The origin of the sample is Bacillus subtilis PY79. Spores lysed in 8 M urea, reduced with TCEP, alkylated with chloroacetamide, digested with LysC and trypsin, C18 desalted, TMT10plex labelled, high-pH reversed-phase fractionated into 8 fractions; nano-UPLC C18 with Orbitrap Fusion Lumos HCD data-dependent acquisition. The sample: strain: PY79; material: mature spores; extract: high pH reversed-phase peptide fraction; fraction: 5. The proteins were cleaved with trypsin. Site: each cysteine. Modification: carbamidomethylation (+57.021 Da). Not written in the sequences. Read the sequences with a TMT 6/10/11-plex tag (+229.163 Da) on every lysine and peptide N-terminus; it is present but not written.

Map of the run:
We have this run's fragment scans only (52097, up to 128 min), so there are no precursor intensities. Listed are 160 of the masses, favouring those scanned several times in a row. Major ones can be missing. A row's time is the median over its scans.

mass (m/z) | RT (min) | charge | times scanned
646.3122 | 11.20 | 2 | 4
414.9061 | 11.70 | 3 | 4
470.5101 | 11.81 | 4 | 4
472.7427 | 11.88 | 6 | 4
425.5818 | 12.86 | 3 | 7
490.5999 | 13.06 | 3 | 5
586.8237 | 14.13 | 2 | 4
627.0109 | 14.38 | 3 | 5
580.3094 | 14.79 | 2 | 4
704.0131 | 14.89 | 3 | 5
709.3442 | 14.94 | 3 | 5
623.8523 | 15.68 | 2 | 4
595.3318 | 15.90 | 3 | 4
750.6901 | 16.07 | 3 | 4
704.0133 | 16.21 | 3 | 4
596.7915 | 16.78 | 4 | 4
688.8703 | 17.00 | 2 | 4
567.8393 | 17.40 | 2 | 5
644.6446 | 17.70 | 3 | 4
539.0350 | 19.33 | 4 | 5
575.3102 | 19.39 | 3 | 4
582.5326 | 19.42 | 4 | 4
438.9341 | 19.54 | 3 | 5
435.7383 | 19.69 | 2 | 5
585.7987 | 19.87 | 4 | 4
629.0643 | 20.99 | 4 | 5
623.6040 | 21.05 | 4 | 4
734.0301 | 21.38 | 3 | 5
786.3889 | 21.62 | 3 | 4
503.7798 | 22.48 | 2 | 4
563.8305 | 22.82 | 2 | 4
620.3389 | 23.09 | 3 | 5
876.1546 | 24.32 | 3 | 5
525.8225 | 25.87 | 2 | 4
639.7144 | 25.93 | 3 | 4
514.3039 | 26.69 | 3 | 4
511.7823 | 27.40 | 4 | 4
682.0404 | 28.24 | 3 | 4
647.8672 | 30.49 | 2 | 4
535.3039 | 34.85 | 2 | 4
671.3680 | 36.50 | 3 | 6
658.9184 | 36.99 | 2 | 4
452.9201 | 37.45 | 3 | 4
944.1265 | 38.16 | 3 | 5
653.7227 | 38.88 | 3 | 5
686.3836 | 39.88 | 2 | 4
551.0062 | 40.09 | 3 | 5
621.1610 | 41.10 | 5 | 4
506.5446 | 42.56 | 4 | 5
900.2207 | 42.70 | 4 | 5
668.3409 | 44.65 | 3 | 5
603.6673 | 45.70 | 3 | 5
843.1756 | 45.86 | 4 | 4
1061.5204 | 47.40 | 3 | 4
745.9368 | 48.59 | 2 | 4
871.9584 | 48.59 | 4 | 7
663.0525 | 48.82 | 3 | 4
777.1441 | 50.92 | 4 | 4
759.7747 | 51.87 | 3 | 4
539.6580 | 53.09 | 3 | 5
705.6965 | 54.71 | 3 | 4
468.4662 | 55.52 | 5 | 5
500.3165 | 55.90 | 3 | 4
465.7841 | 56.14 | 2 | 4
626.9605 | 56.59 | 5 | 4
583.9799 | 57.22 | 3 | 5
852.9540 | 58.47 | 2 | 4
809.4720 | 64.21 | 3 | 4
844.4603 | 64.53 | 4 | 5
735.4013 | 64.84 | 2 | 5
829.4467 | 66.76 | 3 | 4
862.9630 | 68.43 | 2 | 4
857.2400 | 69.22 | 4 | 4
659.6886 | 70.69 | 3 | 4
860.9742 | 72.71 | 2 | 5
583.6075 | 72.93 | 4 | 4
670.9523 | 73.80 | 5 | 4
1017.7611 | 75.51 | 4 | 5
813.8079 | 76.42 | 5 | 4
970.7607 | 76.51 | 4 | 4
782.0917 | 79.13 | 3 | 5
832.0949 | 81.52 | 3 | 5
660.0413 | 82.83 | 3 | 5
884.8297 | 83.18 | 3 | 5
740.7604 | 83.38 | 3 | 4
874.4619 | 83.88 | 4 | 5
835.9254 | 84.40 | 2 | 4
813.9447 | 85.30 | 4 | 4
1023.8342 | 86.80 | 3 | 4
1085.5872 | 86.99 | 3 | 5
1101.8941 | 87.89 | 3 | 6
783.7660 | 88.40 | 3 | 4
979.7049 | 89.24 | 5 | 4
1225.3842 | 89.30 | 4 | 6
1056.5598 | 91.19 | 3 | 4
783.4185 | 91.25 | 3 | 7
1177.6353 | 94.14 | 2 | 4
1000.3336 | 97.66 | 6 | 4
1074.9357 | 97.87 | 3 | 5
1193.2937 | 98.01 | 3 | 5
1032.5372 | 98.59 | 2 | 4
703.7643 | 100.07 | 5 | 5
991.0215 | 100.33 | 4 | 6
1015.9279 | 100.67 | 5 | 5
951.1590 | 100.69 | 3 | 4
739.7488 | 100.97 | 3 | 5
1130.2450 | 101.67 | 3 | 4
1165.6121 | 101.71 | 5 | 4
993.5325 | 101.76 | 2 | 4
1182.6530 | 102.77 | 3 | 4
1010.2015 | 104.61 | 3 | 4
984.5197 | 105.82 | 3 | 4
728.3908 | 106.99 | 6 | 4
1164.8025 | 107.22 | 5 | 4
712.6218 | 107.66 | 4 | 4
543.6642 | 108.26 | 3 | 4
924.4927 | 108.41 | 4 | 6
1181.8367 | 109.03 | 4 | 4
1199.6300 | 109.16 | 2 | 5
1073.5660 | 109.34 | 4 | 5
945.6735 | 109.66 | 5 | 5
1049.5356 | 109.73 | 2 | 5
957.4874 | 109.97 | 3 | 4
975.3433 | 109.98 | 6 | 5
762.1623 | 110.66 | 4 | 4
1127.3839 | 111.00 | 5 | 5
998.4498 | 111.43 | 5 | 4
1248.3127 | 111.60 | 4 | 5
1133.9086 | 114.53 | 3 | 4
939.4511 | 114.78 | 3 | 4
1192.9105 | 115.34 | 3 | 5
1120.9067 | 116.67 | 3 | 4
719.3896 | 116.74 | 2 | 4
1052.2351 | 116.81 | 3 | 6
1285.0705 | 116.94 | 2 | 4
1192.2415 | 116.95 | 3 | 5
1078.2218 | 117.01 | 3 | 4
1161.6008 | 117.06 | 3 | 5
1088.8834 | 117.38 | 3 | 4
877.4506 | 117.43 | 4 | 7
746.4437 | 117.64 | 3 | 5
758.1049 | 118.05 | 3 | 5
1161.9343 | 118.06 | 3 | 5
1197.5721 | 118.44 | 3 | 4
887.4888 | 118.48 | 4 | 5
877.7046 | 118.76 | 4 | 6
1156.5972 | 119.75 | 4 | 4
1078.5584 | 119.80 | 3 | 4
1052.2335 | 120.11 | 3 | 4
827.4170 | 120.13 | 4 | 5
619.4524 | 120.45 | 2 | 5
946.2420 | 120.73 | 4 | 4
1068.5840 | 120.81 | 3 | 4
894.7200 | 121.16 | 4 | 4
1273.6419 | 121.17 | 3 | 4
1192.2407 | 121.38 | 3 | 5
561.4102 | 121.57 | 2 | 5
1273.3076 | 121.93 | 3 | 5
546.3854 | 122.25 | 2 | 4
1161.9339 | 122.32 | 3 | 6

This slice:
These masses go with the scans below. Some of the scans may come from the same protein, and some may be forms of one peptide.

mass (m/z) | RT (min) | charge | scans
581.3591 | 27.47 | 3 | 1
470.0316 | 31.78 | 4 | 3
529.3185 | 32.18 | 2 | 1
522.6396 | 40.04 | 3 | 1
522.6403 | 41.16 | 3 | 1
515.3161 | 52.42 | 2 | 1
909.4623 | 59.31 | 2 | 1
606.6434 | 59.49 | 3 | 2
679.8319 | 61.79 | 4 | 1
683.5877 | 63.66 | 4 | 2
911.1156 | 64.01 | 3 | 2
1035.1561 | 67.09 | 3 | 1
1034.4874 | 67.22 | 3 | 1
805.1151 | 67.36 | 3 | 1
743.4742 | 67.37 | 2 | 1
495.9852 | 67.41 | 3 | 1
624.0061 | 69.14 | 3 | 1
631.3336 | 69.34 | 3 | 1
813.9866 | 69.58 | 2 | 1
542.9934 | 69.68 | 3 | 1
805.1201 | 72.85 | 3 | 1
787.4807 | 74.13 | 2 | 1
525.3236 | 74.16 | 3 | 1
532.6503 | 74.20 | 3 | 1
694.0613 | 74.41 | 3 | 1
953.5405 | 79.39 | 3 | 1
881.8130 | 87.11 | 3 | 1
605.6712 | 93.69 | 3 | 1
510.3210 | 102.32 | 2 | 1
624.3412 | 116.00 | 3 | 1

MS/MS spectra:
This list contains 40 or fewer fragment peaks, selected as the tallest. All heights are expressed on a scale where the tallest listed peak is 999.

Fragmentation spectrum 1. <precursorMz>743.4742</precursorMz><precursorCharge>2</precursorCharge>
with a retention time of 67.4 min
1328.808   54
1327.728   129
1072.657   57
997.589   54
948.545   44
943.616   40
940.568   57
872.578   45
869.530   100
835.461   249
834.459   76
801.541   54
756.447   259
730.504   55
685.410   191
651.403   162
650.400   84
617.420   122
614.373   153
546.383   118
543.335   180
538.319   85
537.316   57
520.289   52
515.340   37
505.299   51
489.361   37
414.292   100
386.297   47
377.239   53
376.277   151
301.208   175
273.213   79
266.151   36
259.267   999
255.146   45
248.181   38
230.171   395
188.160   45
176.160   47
Best hit: AIEAAAIAGIK
How sure: secure
Alternative assignments: n/a
Peak identities: cleaved tag (230.171), a1 (273.213), b1 (301.208), y1 (376.277), a2 (386.297), b2 (414.292), y2 (489.361), a3 (515.340), b3 (543.335), y3 (546.383), b4 (614.373), y4 (617.420), b5 (685.410), y5 (730.504), b6 (756.447), y6 (801.541), b7 (869.530), y7 (872.578), b8 (940.568), y8 (943.616), b9 (997.589), y9 (1072.657)

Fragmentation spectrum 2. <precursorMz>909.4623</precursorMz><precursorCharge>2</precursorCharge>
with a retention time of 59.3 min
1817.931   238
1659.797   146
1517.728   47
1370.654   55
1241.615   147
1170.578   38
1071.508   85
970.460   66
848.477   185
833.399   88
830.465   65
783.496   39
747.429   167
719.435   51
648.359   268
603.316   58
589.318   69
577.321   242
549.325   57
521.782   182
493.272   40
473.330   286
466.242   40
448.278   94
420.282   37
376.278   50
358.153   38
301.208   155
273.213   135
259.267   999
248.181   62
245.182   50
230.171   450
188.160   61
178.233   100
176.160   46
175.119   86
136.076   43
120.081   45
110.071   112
Best hit: AFEAVTHGYFYQR
How sure: secure
Alternative assignments: n/a
Peak identities: imm(H) (110.071), imm(F) (120.081), imm(Y) (136.076), y1 (175.119), cleaved tag (230.171), a1 (273.213), b1 (301.208), int HGY (358.153), a2 (420.282), b2 (448.278), y3 (466.242), b7^2 (493.272), b8^2 (521.782), a3 (549.325), b3 (577.321), b9^2 (603.316), b4 (648.359), a5 (719.435), b5 (747.429), b6-18 (830.465), y6 (833.399), b6 (848.477), y7 (970.460), y8 (1071.508), y9 (1170.578), y10 (1241.615), y11 (1370.654), y12 (1517.728), parent (1817.931)

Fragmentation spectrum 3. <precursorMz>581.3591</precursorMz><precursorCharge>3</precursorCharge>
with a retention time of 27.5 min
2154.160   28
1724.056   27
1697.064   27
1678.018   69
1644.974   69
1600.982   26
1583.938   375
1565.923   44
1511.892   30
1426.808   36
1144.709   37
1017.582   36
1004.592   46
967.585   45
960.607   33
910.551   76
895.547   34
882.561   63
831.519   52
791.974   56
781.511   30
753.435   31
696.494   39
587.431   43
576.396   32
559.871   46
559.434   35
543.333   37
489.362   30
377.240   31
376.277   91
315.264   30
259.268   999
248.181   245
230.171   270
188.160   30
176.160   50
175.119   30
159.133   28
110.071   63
Best hit: KHGEGPTSLK selected as M+1
How sure: secure
Alternative assignments: n/a
Peak identities: imm(H) (110.071), cleaved tag (230.171), y1 (376.277), y2 (489.362), a1 (559.434), y3 (576.396), b1 (587.431), a2 (696.494), b3 (781.511), y6 (831.519), a4 (882.561), b4 (910.551), b5 (967.585), y8 (1017.582)

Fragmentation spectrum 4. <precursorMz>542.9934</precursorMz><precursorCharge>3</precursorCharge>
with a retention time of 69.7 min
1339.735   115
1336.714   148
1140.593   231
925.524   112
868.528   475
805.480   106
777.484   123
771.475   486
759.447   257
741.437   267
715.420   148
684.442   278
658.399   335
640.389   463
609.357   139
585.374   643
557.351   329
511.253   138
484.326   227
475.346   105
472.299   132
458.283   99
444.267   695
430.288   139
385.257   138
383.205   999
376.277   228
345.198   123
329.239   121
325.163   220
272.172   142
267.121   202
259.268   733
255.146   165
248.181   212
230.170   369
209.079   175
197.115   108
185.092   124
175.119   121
Best hit: VDITTPSVTVIPR
How sure: secure
Alternative assignments: n/a
Peak identities: y1 (175.119), int PS (185.092), cleaved tag (230.170), y2-17 (255.146), y2 (272.172), b1 (329.239), y3 (385.257), b2 (444.267), y4 (484.326), b3 (557.351), y5 (585.374), b4-18 (640.389), b4 (658.399), y6 (684.442), b5-18 (741.437), b5 (759.447), y7 (771.475), y8 (868.528), b7-18 (925.524)

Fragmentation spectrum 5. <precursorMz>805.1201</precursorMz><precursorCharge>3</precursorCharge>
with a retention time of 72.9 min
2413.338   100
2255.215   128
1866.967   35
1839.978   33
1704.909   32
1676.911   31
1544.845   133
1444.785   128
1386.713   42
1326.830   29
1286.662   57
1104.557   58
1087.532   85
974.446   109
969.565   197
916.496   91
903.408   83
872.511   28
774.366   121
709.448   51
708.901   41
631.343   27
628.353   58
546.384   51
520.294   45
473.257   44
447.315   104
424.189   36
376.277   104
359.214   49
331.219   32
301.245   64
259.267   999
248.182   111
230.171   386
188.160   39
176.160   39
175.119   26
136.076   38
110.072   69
Best hit: ENWN(deam)EALKPYYVAK
How sure: secure
Alternative assignments: n/a
Peak identities: imm(Y) (136.076), cleaved tag (230.171), a1 (331.219), b1 (359.214), y1 (376.277), int PYY (424.189), y2 (447.315), b2 (473.257), y3 (546.384), a3 (631.343), y4 (709.448), b4 (774.366), y5 (872.511), b5 (903.408), y6 (969.565), b6 (974.446), b7 (1087.532), y7 (1326.830), b8 (1444.785), a10 (1676.911), b10 (1704.909), parent (2413.338)

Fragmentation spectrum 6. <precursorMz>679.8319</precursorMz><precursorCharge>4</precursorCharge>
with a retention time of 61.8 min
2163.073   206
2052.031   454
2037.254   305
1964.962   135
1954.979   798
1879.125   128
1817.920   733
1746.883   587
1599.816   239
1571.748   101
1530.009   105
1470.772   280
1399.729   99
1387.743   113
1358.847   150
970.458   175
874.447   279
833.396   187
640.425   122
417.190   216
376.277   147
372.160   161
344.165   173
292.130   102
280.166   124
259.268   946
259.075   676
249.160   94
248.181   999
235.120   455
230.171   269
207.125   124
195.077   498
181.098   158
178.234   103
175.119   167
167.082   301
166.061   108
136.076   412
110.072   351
Best hit: not identified

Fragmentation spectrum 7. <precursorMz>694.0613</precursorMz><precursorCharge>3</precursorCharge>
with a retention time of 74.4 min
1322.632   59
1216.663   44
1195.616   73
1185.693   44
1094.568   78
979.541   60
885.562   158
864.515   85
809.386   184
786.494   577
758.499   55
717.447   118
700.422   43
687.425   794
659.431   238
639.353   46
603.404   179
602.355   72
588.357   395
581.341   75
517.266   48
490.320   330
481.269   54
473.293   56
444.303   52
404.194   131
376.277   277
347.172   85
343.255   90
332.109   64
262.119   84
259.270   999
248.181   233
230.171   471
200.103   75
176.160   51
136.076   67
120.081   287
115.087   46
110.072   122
Best hit: LTSGVVVTN(deam)DFNLNK
How sure: secure
Alternative assignments: n/a
Peak identities: imm(F) (120.081), cleaved tag (230.171), int FN (262.119), int TN(deam)D (332.109), b1 (343.255), y1 (376.277), b2 (444.303), y2-17 (473.293), y6-18^2 (481.269), y2 (490.320), b4 (588.357), y3 (603.404), a5 (659.431), b5 (687.425), y4-17 (700.422), y4 (717.447), a6 (758.499), b6 (786.494), y5 (864.515), b7 (885.562), y6 (979.541), y7 (1094.568), y8 (1195.616), b10 (1216.663)

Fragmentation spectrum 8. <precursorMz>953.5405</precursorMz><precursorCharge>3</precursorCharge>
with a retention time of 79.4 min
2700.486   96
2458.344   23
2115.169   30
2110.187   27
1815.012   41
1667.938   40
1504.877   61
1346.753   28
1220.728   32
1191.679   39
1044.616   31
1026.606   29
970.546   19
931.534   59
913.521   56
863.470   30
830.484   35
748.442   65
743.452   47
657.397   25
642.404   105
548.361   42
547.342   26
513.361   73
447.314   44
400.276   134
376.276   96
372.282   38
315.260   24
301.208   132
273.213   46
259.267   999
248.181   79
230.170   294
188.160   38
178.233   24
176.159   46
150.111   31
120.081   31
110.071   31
Best hit: AVLETSTLFYGGGIKDAETAK
How sure: secure
Alternative assignments: n/a
Peak identities: imm(F) (120.081), cleaved tag (230.170), a1 (273.213), b1 (301.208), a2 (372.282), y1 (376.276), b2 (400.276), y2 (447.314), b3 (513.361), y3 (548.361), b4 (642.404), b5 (743.452), y5 (748.442), b6 (830.484), y6 (863.470), b7-18 (913.521), b7 (931.534), b8-18 (1026.606), b8 (1044.616), b9 (1191.679), y7 (1220.728), y11 (1504.877), y12 (1667.938), y13 (1815.012)

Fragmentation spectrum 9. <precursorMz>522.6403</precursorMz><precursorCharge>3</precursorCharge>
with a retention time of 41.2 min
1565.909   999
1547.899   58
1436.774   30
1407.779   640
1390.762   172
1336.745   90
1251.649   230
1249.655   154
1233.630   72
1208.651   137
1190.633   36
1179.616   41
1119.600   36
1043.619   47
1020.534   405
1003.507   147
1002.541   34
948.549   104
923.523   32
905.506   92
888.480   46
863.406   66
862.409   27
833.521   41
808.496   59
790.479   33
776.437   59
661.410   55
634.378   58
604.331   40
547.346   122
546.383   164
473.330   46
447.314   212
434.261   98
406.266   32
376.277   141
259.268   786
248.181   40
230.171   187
Best hit: GFISRDDVAK
How sure: secure
Alternative assignments: n/a
Peak identities: cleaved tag (230.171), y1 (376.277), a2 (406.266), b2 (434.261), y2 (447.314), y3 (546.383), b3 (547.346), b4 (634.378), y4 (661.410), y5 (776.437), b5 (790.479), b6-17 (888.480), b6 (905.506), y7-17 (1002.541), b7-17 (1003.507), b7 (1020.534), b8 (1119.600), b9 (1190.633), parent (1565.909)

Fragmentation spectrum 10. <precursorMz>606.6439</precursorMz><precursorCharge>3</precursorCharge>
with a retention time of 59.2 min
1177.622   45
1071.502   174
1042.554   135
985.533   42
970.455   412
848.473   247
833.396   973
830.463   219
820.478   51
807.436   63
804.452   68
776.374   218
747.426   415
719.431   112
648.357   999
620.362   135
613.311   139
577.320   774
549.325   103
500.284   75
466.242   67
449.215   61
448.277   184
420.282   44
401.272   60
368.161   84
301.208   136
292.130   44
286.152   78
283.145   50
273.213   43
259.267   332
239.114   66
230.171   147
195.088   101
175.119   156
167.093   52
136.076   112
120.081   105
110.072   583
Same neutral mass as scan 2, at another charge and at about the same time. Shared peaks include that scan's b4, b5, b6, y1, y3, y6, y7 and y8.
Best hit: AFEAVTHGYFYQR
How sure: secure
Alternative assignments: n/a
Peak identities: imm(H) (110.072), imm(F) (120.081), imm(Y) (136.076), int HG-28 (167.093), y1 (175.119), int HG (195.088), cleaved tag (230.171), int TH (239.114), a1 (273.213), y2-17 (286.152), int YQ (292.130), b1 (301.208), int GYF (368.161), a2 (420.282), b2 (448.277), y3-17 (449.215), y3 (466.242), a3 (549.325), b3 (577.320), y4 (613.311), a4 (620.362), b4 (648.357), a5 (719.431), b5 (747.426), y5 (776.374), a6 (820.478), b6-18 (830.463), y6 (833.396), b6 (848.473), y7 (970.455), b7 (985.533), b8 (1042.554), y8 (1071.502)

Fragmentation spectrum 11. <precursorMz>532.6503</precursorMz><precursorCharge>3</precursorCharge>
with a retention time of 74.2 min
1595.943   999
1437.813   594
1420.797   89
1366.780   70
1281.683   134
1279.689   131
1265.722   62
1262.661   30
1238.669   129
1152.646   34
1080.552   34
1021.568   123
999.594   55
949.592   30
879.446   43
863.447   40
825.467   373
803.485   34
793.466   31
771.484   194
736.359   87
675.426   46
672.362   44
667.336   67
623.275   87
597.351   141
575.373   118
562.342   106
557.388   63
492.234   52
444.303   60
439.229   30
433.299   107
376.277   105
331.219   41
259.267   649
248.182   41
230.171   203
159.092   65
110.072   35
Best hit: TLLVDLDGAAK with a sodium ion in place of a proton (+21.982 Da) (unlocalised)
How sure: probable
Alternative assignments: n/a
Peak identities: cleaved tag (230.171), b1 (331.219), y1 (376.277), b2 (444.303), b3 (557.388), y4 (575.373), b5 (771.484), y6 (825.467), b7 (1021.568), y9 (1152.646), y10 (1265.722), parent (1595.943)

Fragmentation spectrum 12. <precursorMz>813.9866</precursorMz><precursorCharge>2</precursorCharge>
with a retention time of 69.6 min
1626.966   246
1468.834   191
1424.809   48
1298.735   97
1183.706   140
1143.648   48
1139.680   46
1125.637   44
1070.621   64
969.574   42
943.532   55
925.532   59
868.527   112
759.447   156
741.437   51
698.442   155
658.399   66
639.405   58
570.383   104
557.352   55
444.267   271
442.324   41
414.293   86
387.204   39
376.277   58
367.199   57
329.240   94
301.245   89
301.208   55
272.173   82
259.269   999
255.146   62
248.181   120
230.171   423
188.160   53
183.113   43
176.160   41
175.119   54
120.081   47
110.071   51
Same neutral mass as scan 4, at another charge and at about the same time. The peaks in common include scan 4's b1, b2, b3, b4, b5, y1, y2 and y8.
Best hit: VDITTPSVTVIPR
How sure: secure
Alternative assignments: n/a
Peak identities: y1 (175.119), cleaved tag (230.171), y2-17 (255.146), y2 (272.173), a1 (301.245), b1 (329.240), b2 (444.267), b3 (557.352), b4 (658.399), b5-18 (741.437), b5 (759.447), y8 (868.527), b7 (943.532), y9 (969.574), y10 (1070.621), b9-18 (1125.637), b9 (1143.648), y11 (1183.706), y12 (1298.735), parent (1626.966)

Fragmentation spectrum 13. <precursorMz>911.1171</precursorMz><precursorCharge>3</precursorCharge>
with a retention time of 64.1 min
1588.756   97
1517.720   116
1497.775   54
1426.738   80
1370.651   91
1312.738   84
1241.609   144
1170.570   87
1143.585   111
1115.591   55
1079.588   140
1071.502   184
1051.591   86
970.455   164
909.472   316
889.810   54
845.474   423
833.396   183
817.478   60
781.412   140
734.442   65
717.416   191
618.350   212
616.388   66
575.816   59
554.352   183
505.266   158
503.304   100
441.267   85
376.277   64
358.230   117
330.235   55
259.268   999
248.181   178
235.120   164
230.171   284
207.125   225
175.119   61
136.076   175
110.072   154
Against scan 2, this peptide measures about 913.42 Da heavier. Shared peaks include scan 2's y1, y6, y7, y8, y9, y10, y11 and y12.
Best hit: QM(ox)IYQPHAFEAVTHGYFYQR
How sure: secure
Alternative assignments: n/a
Peak identities: imm(H) (110.072), imm(Y) (136.076), y1 (175.119), int PH-28 (207.125), cleaved tag (230.171), int PH (235.120), a1 (330.235), b1 (358.230), b2-64 (441.267), b2 (505.266), b3-64 (554.352), b3 (618.350), b4-64 (717.416), b4 (781.412), y6 (833.396), b5-64 (845.474), b5 (909.472), y7 (970.455), y8 (1071.502), b7-64 (1079.588), a7 (1115.591), b7 (1143.585), y9 (1170.570), y10 (1241.609), y11 (1370.651), b10-64 (1426.738), b11-64 (1497.775), y12 (1517.720), y13 (1588.756)

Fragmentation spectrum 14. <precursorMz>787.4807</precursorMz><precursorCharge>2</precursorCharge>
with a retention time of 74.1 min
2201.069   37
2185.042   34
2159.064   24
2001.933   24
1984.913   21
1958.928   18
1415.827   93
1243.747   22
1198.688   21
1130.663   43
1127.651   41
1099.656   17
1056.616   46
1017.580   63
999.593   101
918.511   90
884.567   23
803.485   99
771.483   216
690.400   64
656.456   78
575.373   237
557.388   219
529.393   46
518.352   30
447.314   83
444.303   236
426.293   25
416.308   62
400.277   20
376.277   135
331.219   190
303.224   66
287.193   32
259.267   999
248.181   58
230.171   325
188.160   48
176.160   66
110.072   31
Compared with scan 11, this peptide measures about 21.98 Da lighter. The peaks in common include scan 11's b1, b2, b3, b5, y1 and y4. Moved by the same mass: scan 11's b7 to 999.593, y6 to 803.485, y9 to 1130.663, y10 to 1243.747.
Best hit: TLLVDLDGAAK
How sure: secure
Alternative assignments: n/a
Peak identities: cleaved tag (230.171), a1 (303.224), b1 (331.219), y1 (376.277), a2 (416.308), b2-18 (426.293), b2 (444.303), y2 (447.314), y3 (518.352), a3 (529.393), b3 (557.388), y4 (575.373), b4 (656.456), y5 (690.400), b5 (771.483), y6 (803.485), b6 (884.567), y7 (918.511), b7 (999.593), y8 (1017.580), b8 (1056.616), a9 (1099.656), b9 (1127.651), y9 (1130.663), b10 (1198.688), y10 (1243.747)

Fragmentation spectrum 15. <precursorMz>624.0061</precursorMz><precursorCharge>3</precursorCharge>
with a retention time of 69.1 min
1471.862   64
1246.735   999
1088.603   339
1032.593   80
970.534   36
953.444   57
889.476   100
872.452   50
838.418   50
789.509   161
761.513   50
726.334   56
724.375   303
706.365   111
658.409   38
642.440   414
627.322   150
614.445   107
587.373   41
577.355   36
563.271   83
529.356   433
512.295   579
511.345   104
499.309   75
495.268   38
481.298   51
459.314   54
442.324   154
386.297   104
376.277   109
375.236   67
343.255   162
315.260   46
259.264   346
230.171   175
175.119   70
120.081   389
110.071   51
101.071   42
Best hit: LVSLFQDNPDHSIR
How sure: secure
Alternative assignments: n/a
Peak identities: imm(Q) (101.071), imm(H) (110.071), imm(F) (120.081), y1 (175.119), cleaved tag (230.171), a1 (315.260), b1 (343.255), y3 (375.236), b2 (442.324), y4-17 (495.268), b3-18 (511.345), y4 (512.295), b3 (529.356), a4 (614.445), y5 (627.322), b4 (642.440), y6-18 (706.365), y6 (724.375), a5 (761.513), b5 (789.509), y7 (838.418), y8 (953.444), b7 (1032.593)

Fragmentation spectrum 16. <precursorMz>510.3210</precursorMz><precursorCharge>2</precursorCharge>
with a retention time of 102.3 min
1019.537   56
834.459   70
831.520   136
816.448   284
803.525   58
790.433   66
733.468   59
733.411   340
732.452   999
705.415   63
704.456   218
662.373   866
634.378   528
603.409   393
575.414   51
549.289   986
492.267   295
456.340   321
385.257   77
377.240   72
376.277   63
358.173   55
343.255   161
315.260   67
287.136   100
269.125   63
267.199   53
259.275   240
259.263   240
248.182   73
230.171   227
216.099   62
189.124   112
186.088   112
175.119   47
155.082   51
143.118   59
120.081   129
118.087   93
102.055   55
Best hit: LLFEVAV
How sure: secure
Alternative assignments: n/a
Peak identities: imm(E) (102.055), y1 (118.087), imm(F) (120.081), y2 (189.124), cleaved tag (230.171), a1 (315.260), b1 (343.255), b2 (456.340), a3 (575.414), b3 (603.409), a4 (704.456), b4 (732.452), a5 (803.525), b5 (831.520)

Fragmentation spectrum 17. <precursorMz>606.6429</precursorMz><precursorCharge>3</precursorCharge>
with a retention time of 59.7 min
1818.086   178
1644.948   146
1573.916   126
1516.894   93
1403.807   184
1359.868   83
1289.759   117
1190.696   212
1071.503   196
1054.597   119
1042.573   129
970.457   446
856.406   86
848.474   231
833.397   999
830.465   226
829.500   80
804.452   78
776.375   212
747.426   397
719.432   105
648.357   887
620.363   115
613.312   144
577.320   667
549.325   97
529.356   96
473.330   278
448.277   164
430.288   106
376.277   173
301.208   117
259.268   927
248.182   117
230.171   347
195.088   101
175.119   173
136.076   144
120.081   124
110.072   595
The same precursor as scan 10. The peaks in common include that scan's b5, b6, y1, y4, y5, y6, y7 and y8.
Best hit: AFEAVTHGYFYQR
How sure: secure
Alternative assignments: n/a
Peak identities: imm(H) (110.072), imm(F) (120.081), imm(Y) (136.076), y1 (175.119), int HG (195.088), cleaved tag (230.171), b1 (301.208), b2 (448.277), a3 (549.325), b3 (577.320), y4 (613.312), a4 (620.363), b4 (648.357), a5 (719.432), b5 (747.426), y5 (776.375), b6-18 (830.465), y6 (833.397), b6 (848.474), y7 (970.457), y8 (1071.503)

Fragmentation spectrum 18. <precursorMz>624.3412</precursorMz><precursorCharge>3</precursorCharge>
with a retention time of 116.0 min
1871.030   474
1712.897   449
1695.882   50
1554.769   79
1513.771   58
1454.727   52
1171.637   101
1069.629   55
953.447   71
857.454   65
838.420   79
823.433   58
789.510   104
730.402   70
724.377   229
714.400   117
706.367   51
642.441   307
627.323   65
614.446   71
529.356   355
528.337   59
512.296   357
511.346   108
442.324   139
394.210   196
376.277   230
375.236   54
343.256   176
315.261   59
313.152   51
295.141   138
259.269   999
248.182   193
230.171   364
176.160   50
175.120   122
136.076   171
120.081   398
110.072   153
Best hit: LVSLFQDNPDHSIR selected as M+1
How sure: secure
Alternative assignments: n/a
Peak identities: imm(H) (110.072), imm(F) (120.081), y1 (175.120), cleaved tag (230.171), a1 (315.261), b1 (343.256), y3 (375.236), b2 (442.324), b3-18 (511.346), y4 (512.296), b3 (529.356), a4 (614.446), y5 (627.323), b4 (642.441), y6-18 (706.367), y6 (724.377), b5 (789.510), y7 (838.420), y8 (953.447), b13 (1695.882)

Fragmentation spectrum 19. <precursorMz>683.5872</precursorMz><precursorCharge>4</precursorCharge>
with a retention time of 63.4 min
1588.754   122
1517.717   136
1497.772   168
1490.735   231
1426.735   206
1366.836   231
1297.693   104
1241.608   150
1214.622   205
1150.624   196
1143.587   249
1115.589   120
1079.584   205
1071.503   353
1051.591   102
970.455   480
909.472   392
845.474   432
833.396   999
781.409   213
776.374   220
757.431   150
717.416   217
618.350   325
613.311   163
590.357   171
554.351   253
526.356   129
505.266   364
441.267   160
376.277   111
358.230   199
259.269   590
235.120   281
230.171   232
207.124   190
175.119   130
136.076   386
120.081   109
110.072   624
Same neutral mass as scan 13, at another charge. Recurring here: scan 13's b7, y1, y6, y7, y8, y10, y12 and y13.
Best hit: QM(ox)IYQPHAFEAVTHGYFYQR
How sure: secure
Alternative assignments: n/a
Peak identities: imm(H) (110.072), imm(F) (120.081), imm(Y) (136.076), y1 (175.119), int PH-28 (207.124), cleaved tag (230.171), int PH (235.120), b1 (358.230), b2-64 (441.267), b2 (505.266), b3-64 (554.351), a3 (590.357), y4 (613.311), b3 (618.350), b4-64 (717.416), y5 (776.374), b4 (781.409), y6 (833.396), b5-64 (845.474), b5 (909.472), y7 (970.455), y8 (1071.503), b7-64 (1079.584), a7 (1115.589), b7 (1143.587), b8-64 (1150.624), b8 (1214.622), y10 (1241.608), b9-64 (1297.693), b10-64 (1426.735), b10 (1490.735), b11-64 (1497.772), y12 (1517.717), y13 (1588.754)

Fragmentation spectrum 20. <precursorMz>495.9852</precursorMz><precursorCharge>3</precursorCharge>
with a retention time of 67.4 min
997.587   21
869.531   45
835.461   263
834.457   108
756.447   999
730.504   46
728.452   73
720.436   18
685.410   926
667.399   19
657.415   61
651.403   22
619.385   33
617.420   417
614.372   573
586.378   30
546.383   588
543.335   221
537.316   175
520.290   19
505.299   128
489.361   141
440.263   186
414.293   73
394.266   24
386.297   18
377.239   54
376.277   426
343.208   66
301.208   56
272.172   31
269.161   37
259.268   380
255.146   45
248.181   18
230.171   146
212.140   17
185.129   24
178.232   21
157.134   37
The same neutral mass as scan 1, at another charge and at about the same time. Recurring here: that scan's b6, b7, b9, y1, y2, y3, y4 and y5.
Best hit: AIEAAAIAGIK
How sure: secure
Alternative assignments: n/a
Peak identities: int AI-28 (157.134), int AI (185.129), cleaved tag (230.171), b1 (301.208), y1 (376.277), a2 (386.297), b2 (414.293), y2 (489.361), b3 (543.335), y3 (546.383), a4 (586.378), b4 (614.372), y4 (617.420), a5 (657.415), b5-18 (667.399), b5 (685.410), a6 (728.452), y5 (730.504), b6 (756.447), b7 (869.531), b9 (997.587)
Probable co-eluting peptide: FQLTDIPPAPR (3+, m/z 495.29): y2 (272.172), y3 (343.208), y4 (440.263), b2 (505.299), y5 (537.316), b5 (834.457)

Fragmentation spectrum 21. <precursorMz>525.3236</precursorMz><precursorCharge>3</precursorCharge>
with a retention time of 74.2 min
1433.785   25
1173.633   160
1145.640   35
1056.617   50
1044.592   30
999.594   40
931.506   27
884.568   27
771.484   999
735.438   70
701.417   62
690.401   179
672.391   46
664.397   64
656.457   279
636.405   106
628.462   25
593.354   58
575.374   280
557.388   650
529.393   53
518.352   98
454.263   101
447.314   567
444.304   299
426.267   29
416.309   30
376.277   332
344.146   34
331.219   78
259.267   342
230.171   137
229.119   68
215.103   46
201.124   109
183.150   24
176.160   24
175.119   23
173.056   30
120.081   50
The same neutral mass as scan 14, at another charge and at about the same time. The peaks in common include scan 14's b6, b7, b8, y1, y2, y3, y4 and y5.
Best hit: TLLVDLDGAAK
How sure: secure
Alternative assignments: n/a
Peak identities: int DG (173.056), int DL-28 (201.124), int VD (215.103), int DL (229.119), cleaved tag (230.171), b1 (331.219), int DLD (344.146), y1 (376.277), a2 (416.309), b2 (444.304), y2 (447.314), y3 (518.352), a3 (529.393), b3 (557.388), y4 (575.374), a4 (628.462), b4 (656.457), y5-18 (672.391), y5 (690.401), b5 (771.484), b6 (884.568), b7 (999.594), b8 (1056.617)

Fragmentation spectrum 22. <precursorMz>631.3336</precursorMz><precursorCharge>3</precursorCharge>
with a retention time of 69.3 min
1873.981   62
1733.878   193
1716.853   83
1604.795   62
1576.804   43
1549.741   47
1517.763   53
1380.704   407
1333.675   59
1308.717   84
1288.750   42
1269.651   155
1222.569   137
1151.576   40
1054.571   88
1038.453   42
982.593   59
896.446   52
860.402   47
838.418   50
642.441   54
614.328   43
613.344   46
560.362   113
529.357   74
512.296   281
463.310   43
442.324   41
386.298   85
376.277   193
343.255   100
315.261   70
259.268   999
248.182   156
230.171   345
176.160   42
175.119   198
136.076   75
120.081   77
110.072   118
Compared with scan 15, this peptide measures about 21.98 Da heavier. Shared peaks include scan 15's b1, b2, b3, b4, y1, y4 and y7. Shifted by that mass: that scan's b7 to 1054.571.
Best hit: LVSLFQDNPDHSIR, carrying a sodium ion in place of a proton (+21.982 Da) at an undetermined site
How sure: probable
Alternative assignments: n/a
Peak identities: imm(H) (110.072), imm(F) (120.081), y1 (175.119), cleaved tag (230.171), a1 (315.261), b1 (343.255), b2 (442.324), y4 (512.296), b3 (529.357), b4 (642.441), y7 (838.418), b7 (1054.571), b10 (1380.704), b11 (1517.763), y13 (1549.741), a12 (1576.804), b12 (1604.795)

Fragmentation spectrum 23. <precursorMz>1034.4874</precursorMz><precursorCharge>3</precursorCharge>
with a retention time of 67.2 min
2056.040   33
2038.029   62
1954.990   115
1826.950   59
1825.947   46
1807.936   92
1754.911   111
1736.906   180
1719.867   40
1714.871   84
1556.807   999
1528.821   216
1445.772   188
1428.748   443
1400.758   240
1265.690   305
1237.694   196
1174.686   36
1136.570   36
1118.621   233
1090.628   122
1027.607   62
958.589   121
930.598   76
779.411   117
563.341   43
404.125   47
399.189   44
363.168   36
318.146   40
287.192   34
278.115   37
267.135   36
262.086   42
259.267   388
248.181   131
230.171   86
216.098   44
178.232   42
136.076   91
Best hit: FKSHCFYQPTAETCENVYNTF
How sure: secure
Alternative assignments: n/a
Peak identities: imm(Y) (136.076), int NT (216.098), cleaved tag (230.171), int TC (262.086), y2 (267.135), int YN (278.115), y3-18 (363.168), int PTAE (399.189), int CEN (404.125), a4 (930.598), b4 (958.589), a5 (1090.628), b5 (1118.621), a6 (1237.694), b6 (1265.690), a7 (1400.758), b7 (1428.748), a8 (1528.821), b8 (1556.807), b10-18 (1736.906), b10 (1754.911), b11-18 (1807.936), b11 (1825.947), b11 isotope (1826.950), b12 (1954.990), b13-18 (2038.029), b13 (2056.040)

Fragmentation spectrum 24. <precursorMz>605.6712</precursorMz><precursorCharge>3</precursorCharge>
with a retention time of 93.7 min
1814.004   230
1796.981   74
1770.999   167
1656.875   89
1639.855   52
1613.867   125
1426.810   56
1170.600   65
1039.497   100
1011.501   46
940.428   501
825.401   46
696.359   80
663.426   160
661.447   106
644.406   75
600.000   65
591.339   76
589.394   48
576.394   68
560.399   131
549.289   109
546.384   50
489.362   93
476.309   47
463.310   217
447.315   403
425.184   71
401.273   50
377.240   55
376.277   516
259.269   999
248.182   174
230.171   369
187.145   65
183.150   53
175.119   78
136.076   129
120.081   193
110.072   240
Best hit: FGDFEDVISLSK
How sure: secure
Alternative assignments: n/a
Peak identities: imm(F) (120.081), cleaved tag (230.171), y1 (376.277), b1 (377.240), y2 (463.310), b3 (549.289), y3 (576.394), parent-17^3 (600.000), y4 (663.426), b4 (696.359), b5 (825.401), b6 (940.428), a7 (1011.501), b7 (1039.497)

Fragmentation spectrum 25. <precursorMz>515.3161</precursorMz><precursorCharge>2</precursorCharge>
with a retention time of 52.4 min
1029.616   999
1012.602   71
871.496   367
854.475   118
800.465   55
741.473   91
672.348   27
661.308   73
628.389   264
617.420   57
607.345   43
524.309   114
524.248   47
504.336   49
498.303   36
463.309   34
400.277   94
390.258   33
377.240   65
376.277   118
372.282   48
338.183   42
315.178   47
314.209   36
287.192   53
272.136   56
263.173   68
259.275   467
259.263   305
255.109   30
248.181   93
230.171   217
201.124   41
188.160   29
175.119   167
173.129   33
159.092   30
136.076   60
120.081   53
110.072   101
Best hit: GLDILNR
How sure: secure
Alternative assignments: n/a
Peak identities: y1 (175.119), cleaved tag (230.171), y2-17 (272.136), b1 (287.192), a2 (372.282), b2 (400.277), y4-17 (498.303), b4 (628.389), b5 (741.473)

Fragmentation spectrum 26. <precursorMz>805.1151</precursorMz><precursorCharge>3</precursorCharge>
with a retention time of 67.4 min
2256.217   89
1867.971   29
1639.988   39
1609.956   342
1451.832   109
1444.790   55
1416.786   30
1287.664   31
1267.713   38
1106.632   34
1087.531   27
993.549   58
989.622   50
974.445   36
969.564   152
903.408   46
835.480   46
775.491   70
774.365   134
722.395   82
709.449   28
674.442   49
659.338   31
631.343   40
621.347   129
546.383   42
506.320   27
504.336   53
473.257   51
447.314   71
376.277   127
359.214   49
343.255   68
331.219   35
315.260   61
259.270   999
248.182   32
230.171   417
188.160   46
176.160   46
Same precursor as scan 5, but 5 min earlier. Recurring here: scan 5's b6, b7, b8, y1, y2, y3, y4 and y6.
Best hit: ENWN(deam)EALKPYYVAK
How sure: secure
Alternative assignments: n/a
Peak identities: cleaved tag (230.171), a1 (331.219), b1 (359.214), y1 (376.277), y2 (447.314), b2 (473.257), y3 (546.383), a3 (631.343), b3 (659.338), y4 (709.449), b4 (774.365), b5 (903.408), y6 (969.564), b6 (974.445), b7 (1087.531), a8 (1416.786), b8 (1444.790), y10 (1639.988), b11 (1867.971)

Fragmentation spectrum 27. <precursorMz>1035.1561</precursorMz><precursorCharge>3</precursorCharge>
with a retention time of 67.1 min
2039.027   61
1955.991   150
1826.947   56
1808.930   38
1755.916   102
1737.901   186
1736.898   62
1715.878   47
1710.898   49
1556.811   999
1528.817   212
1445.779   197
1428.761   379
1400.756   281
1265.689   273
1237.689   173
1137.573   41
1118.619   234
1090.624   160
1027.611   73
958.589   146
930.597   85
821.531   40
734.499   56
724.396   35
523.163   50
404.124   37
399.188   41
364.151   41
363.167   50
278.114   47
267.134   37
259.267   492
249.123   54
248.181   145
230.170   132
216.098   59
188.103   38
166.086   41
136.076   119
Best hit: FKSHCFYQPTAETCENVYNTF selected as M+2
How sure: favoured
Alternative assignments: FKSHCFYQPTAETCEN(deam)VYNTF selected as M+1 (outside chance)
Peak identities (best match): imm(Y) (136.076), y1 (166.086), int NT-28 (188.103), int NT (216.098), cleaved tag (230.170), y2-18 (249.123), y2 (267.134), int YN (278.114), y3-18 (363.167), y3-17 (364.151), int PTAE (399.188), int CEN (404.124), b2 (734.499), b3 (821.531), a4 (930.597), b4 (958.589), a5 (1090.624), b5 (1118.619), a6 (1237.689), b6 (1265.689), a7 (1400.756), b7 (1428.761), a8 (1528.817), b8 (1556.811), b10-18 (1736.898), b10-18 isotope (1737.901), b11-17 (1808.930), b13-17 (2039.027)

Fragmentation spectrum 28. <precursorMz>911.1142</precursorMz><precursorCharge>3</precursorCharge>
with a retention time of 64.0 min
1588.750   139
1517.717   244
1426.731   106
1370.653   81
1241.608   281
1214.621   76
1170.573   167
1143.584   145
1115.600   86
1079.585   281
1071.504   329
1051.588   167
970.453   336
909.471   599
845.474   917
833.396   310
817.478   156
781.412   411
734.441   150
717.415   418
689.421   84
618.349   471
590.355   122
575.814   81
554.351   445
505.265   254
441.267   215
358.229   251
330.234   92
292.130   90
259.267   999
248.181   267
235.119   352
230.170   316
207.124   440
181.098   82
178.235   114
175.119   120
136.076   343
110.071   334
Same neutral mass as scan 19, at another charge. Recurring here: scan 19's b8, y1, y6, y7, y8, y10, y12 and y13.
Best hit: QM(ox)IYQPHAFEAVTHGYFYQR
How sure: secure
Alternative assignments: n/a
Peak identities: imm(H) (110.071), imm(Y) (136.076), y1 (175.119), int PH-28 (207.124), cleaved tag (230.170), int PH (235.119), int YQ (292.130), a1 (330.234), b1 (358.229), b2-64 (441.267), b2 (505.265), b3-64 (554.351), a3 (590.355), b3 (618.349), b4-64 (717.415), b4 (781.412), y6 (833.396), b5-64 (845.474), b5 (909.471), y7 (970.453), y8 (1071.504), b7-64 (1079.585), b7 (1143.584), y9 (1170.573), b8 (1214.621), y10 (1241.608), y11 (1370.653), b10-64 (1426.731), y12 (1517.717), y13 (1588.750)

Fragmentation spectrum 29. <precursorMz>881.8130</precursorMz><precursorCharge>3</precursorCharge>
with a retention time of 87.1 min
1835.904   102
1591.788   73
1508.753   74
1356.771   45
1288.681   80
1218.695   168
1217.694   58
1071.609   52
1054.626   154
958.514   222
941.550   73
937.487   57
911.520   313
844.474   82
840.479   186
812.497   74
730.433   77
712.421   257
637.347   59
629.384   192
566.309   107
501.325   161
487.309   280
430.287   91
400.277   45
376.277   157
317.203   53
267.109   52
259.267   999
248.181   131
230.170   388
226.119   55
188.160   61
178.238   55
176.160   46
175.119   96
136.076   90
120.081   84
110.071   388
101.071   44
Best hit: SIAQTNNLSEHYLEQLVSPLR selected as M+2
How sure: secure
Alternative assignments: n/a
Peak identities: imm(Q) (101.071), imm(H) (110.071), imm(Y) (136.076), y1 (175.119), cleaved tag (230.170), b1 (317.203), b2 (430.287), b3 (501.325), b4 (629.384), b5-18 (712.421), b5 (730.433), y7 (812.497), b6 (844.474), y8 (941.550), b7 (958.514), y9 (1054.626), b8 (1071.609), y10 (1217.694), y10 isotope (1218.695)

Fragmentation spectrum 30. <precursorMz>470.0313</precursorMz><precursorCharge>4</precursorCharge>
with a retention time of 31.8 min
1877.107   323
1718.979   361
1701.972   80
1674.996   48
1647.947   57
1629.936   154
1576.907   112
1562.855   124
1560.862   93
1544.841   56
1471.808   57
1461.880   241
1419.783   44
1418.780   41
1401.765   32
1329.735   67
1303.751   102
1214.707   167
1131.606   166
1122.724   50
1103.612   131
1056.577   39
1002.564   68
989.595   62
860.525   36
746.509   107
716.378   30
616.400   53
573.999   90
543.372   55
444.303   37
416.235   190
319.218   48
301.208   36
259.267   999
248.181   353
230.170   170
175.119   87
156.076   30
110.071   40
Best hit: unassigned

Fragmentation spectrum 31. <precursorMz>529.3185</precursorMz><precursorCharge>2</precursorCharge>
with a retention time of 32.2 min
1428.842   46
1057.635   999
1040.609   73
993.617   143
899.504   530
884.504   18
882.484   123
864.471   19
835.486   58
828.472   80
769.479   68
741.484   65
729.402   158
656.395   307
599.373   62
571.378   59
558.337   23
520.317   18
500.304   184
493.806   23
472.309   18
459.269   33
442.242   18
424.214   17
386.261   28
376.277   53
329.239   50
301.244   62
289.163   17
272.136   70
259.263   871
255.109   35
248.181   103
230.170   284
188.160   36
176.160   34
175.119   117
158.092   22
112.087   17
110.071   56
Best hit: VGNVGINR
How sure: secure
Alternative assignments: n/a
Peak identities: imm(R-17) (112.087), y1-17 (158.092), y1 (175.119), cleaved tag (230.170), y2-17 (272.136), y2 (289.163), a1 (301.244), b1 (329.239), b2 (386.261), y4-17 (442.242), y4 (459.269), a3 (472.309), b3 (500.304), parent-18^2 (520.317), y5 (558.337), a4 (571.378), b4 (599.373), b5 (656.395), y7 (729.402), a6 (741.484), b6 (769.479), parent (1057.635)

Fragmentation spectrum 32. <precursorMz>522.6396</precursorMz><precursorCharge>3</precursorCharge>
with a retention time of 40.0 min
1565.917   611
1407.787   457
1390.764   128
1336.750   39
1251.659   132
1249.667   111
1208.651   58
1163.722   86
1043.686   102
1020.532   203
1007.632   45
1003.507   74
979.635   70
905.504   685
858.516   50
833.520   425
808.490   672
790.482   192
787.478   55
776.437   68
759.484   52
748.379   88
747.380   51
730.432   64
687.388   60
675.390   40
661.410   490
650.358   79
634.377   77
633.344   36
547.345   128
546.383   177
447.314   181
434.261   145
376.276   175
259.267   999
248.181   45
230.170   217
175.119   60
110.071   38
The same precursor as scan 9. Shared peaks include that scan's b5, b6, b7, y1, y2, y3, y4 and y5.
Best hit: GFISRDDVAK
How sure: secure
Alternative assignments: n/a
Peak identities: cleaved tag (230.170), y1 (376.276), b2 (434.261), y2 (447.314), y3 (546.383), b3 (547.345), b4 (634.377), y4 (661.410), y5 (776.437), b5 (790.482), b6 (905.504), b7-17 (1003.507), b7 (1020.532), parent (1565.917)

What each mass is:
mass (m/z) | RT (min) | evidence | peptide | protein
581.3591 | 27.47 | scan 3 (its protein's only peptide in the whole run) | KHGEGPTSLK selected as M+1 | cymR (rests on one peptide)
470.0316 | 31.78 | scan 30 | unlabelled | -
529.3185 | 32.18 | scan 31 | VGNVGINR | cwlJ
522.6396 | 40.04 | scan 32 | GFISRDDVAK | yhfK
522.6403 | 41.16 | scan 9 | GFISRDDVAK | yhfK
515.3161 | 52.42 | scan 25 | GLDILNR | yacL
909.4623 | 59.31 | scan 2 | AFEAVTHGYFYQR | cwlJ
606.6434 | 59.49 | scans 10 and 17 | AFEAVTHGYFYQR | cwlJ
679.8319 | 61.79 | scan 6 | unlabelled | -
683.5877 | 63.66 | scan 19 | QM(ox)IYQPHAFEAVTHGYFYQR | cwlJ
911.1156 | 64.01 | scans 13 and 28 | QM(ox)IYQPHAFEAVTHGYFYQR | cwlJ
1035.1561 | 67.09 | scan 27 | FKSHCFYQPTAETCENVYNTF selected as M+2 (uncertain) | cwlJ
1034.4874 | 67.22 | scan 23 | FKSHCFYQPTAETCENVYNTF | cwlJ
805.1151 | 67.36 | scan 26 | ENWN(deam)EALKPYYVAK | yhfK
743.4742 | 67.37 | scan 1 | AIEAAAIAGIK | yhfK
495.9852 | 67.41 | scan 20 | AIEAAAIAGIK | yhfK
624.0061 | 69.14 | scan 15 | LVSLFQDNPDHSIR | yhfK
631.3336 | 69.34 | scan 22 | LVSLFQDNPDHSIR + a sodium ion in place of a proton (+21.982 Da) (site open) | yhfK
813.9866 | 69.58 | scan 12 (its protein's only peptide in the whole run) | VDITTPSVTVIPR | fliY (rests on one peptide)
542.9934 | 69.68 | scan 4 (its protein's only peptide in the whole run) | VDITTPSVTVIPR | fliY (rests on one peptide)
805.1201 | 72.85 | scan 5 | ENWN(deam)EALKPYYVAK | yhfK
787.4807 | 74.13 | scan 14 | TLLVDLDGAAK | yhfK
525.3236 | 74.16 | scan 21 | TLLVDLDGAAK | yhfK
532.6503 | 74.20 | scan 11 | TLLVDLDGAAK with a sodium ion in place of a proton (+21.982 Da) (unlocalised) | yhfK
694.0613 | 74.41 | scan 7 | LTSGVVVTN(deam)DFNLNK | yacL
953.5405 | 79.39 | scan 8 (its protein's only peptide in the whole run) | AVLETSTLFYGGGIKDAETAK | pcrB (rests on one peptide)
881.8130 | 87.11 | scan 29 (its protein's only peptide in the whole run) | SIAQTNNLSEHYLEQLVSPLR selected as M+2 | cymR (rests on one peptide)
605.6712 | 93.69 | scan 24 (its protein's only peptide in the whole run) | FGDFEDVISLSK | mecA (rests on one peptide)
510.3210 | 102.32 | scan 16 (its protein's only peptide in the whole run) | LLFEVAV | thyA1 (rests on one peptide)
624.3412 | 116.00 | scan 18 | LVSLFQDNPDHSIR selected as M+1 | yhfK

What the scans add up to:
- Scans 1, 5, 9, 11, 14, 15, 18, 20, 21, 22, 26 and 32: 5 peptides of Uncharacterized sugar epimerase YhfK (yhfK, O07609). These scans cover residues 16-29, 85-106, 120-133 and 173-182 of its 214 residues.
- Scans 2, 10, 13, 17, 19, 23, 27, 28 and 31: 4 peptides of Cell wall hydrolase CwlJ (cwlJ, P42249). These scans cover residues 33-40, 56-75 and 122-142 of its 142 residues.
- Scans 3 and 29: 2 peptides of HTH-type transcriptional regulator CymR (cymR, O34527). These scans cover residues 20-50 of its 138 residues.
- Scans 7 and 25: 2 peptides of Uncharacterized PIN and TRAM-domain containing protein YacL (yacL, Q06754). These scans cover residues 221-227 and 259-273 of its 366 residues.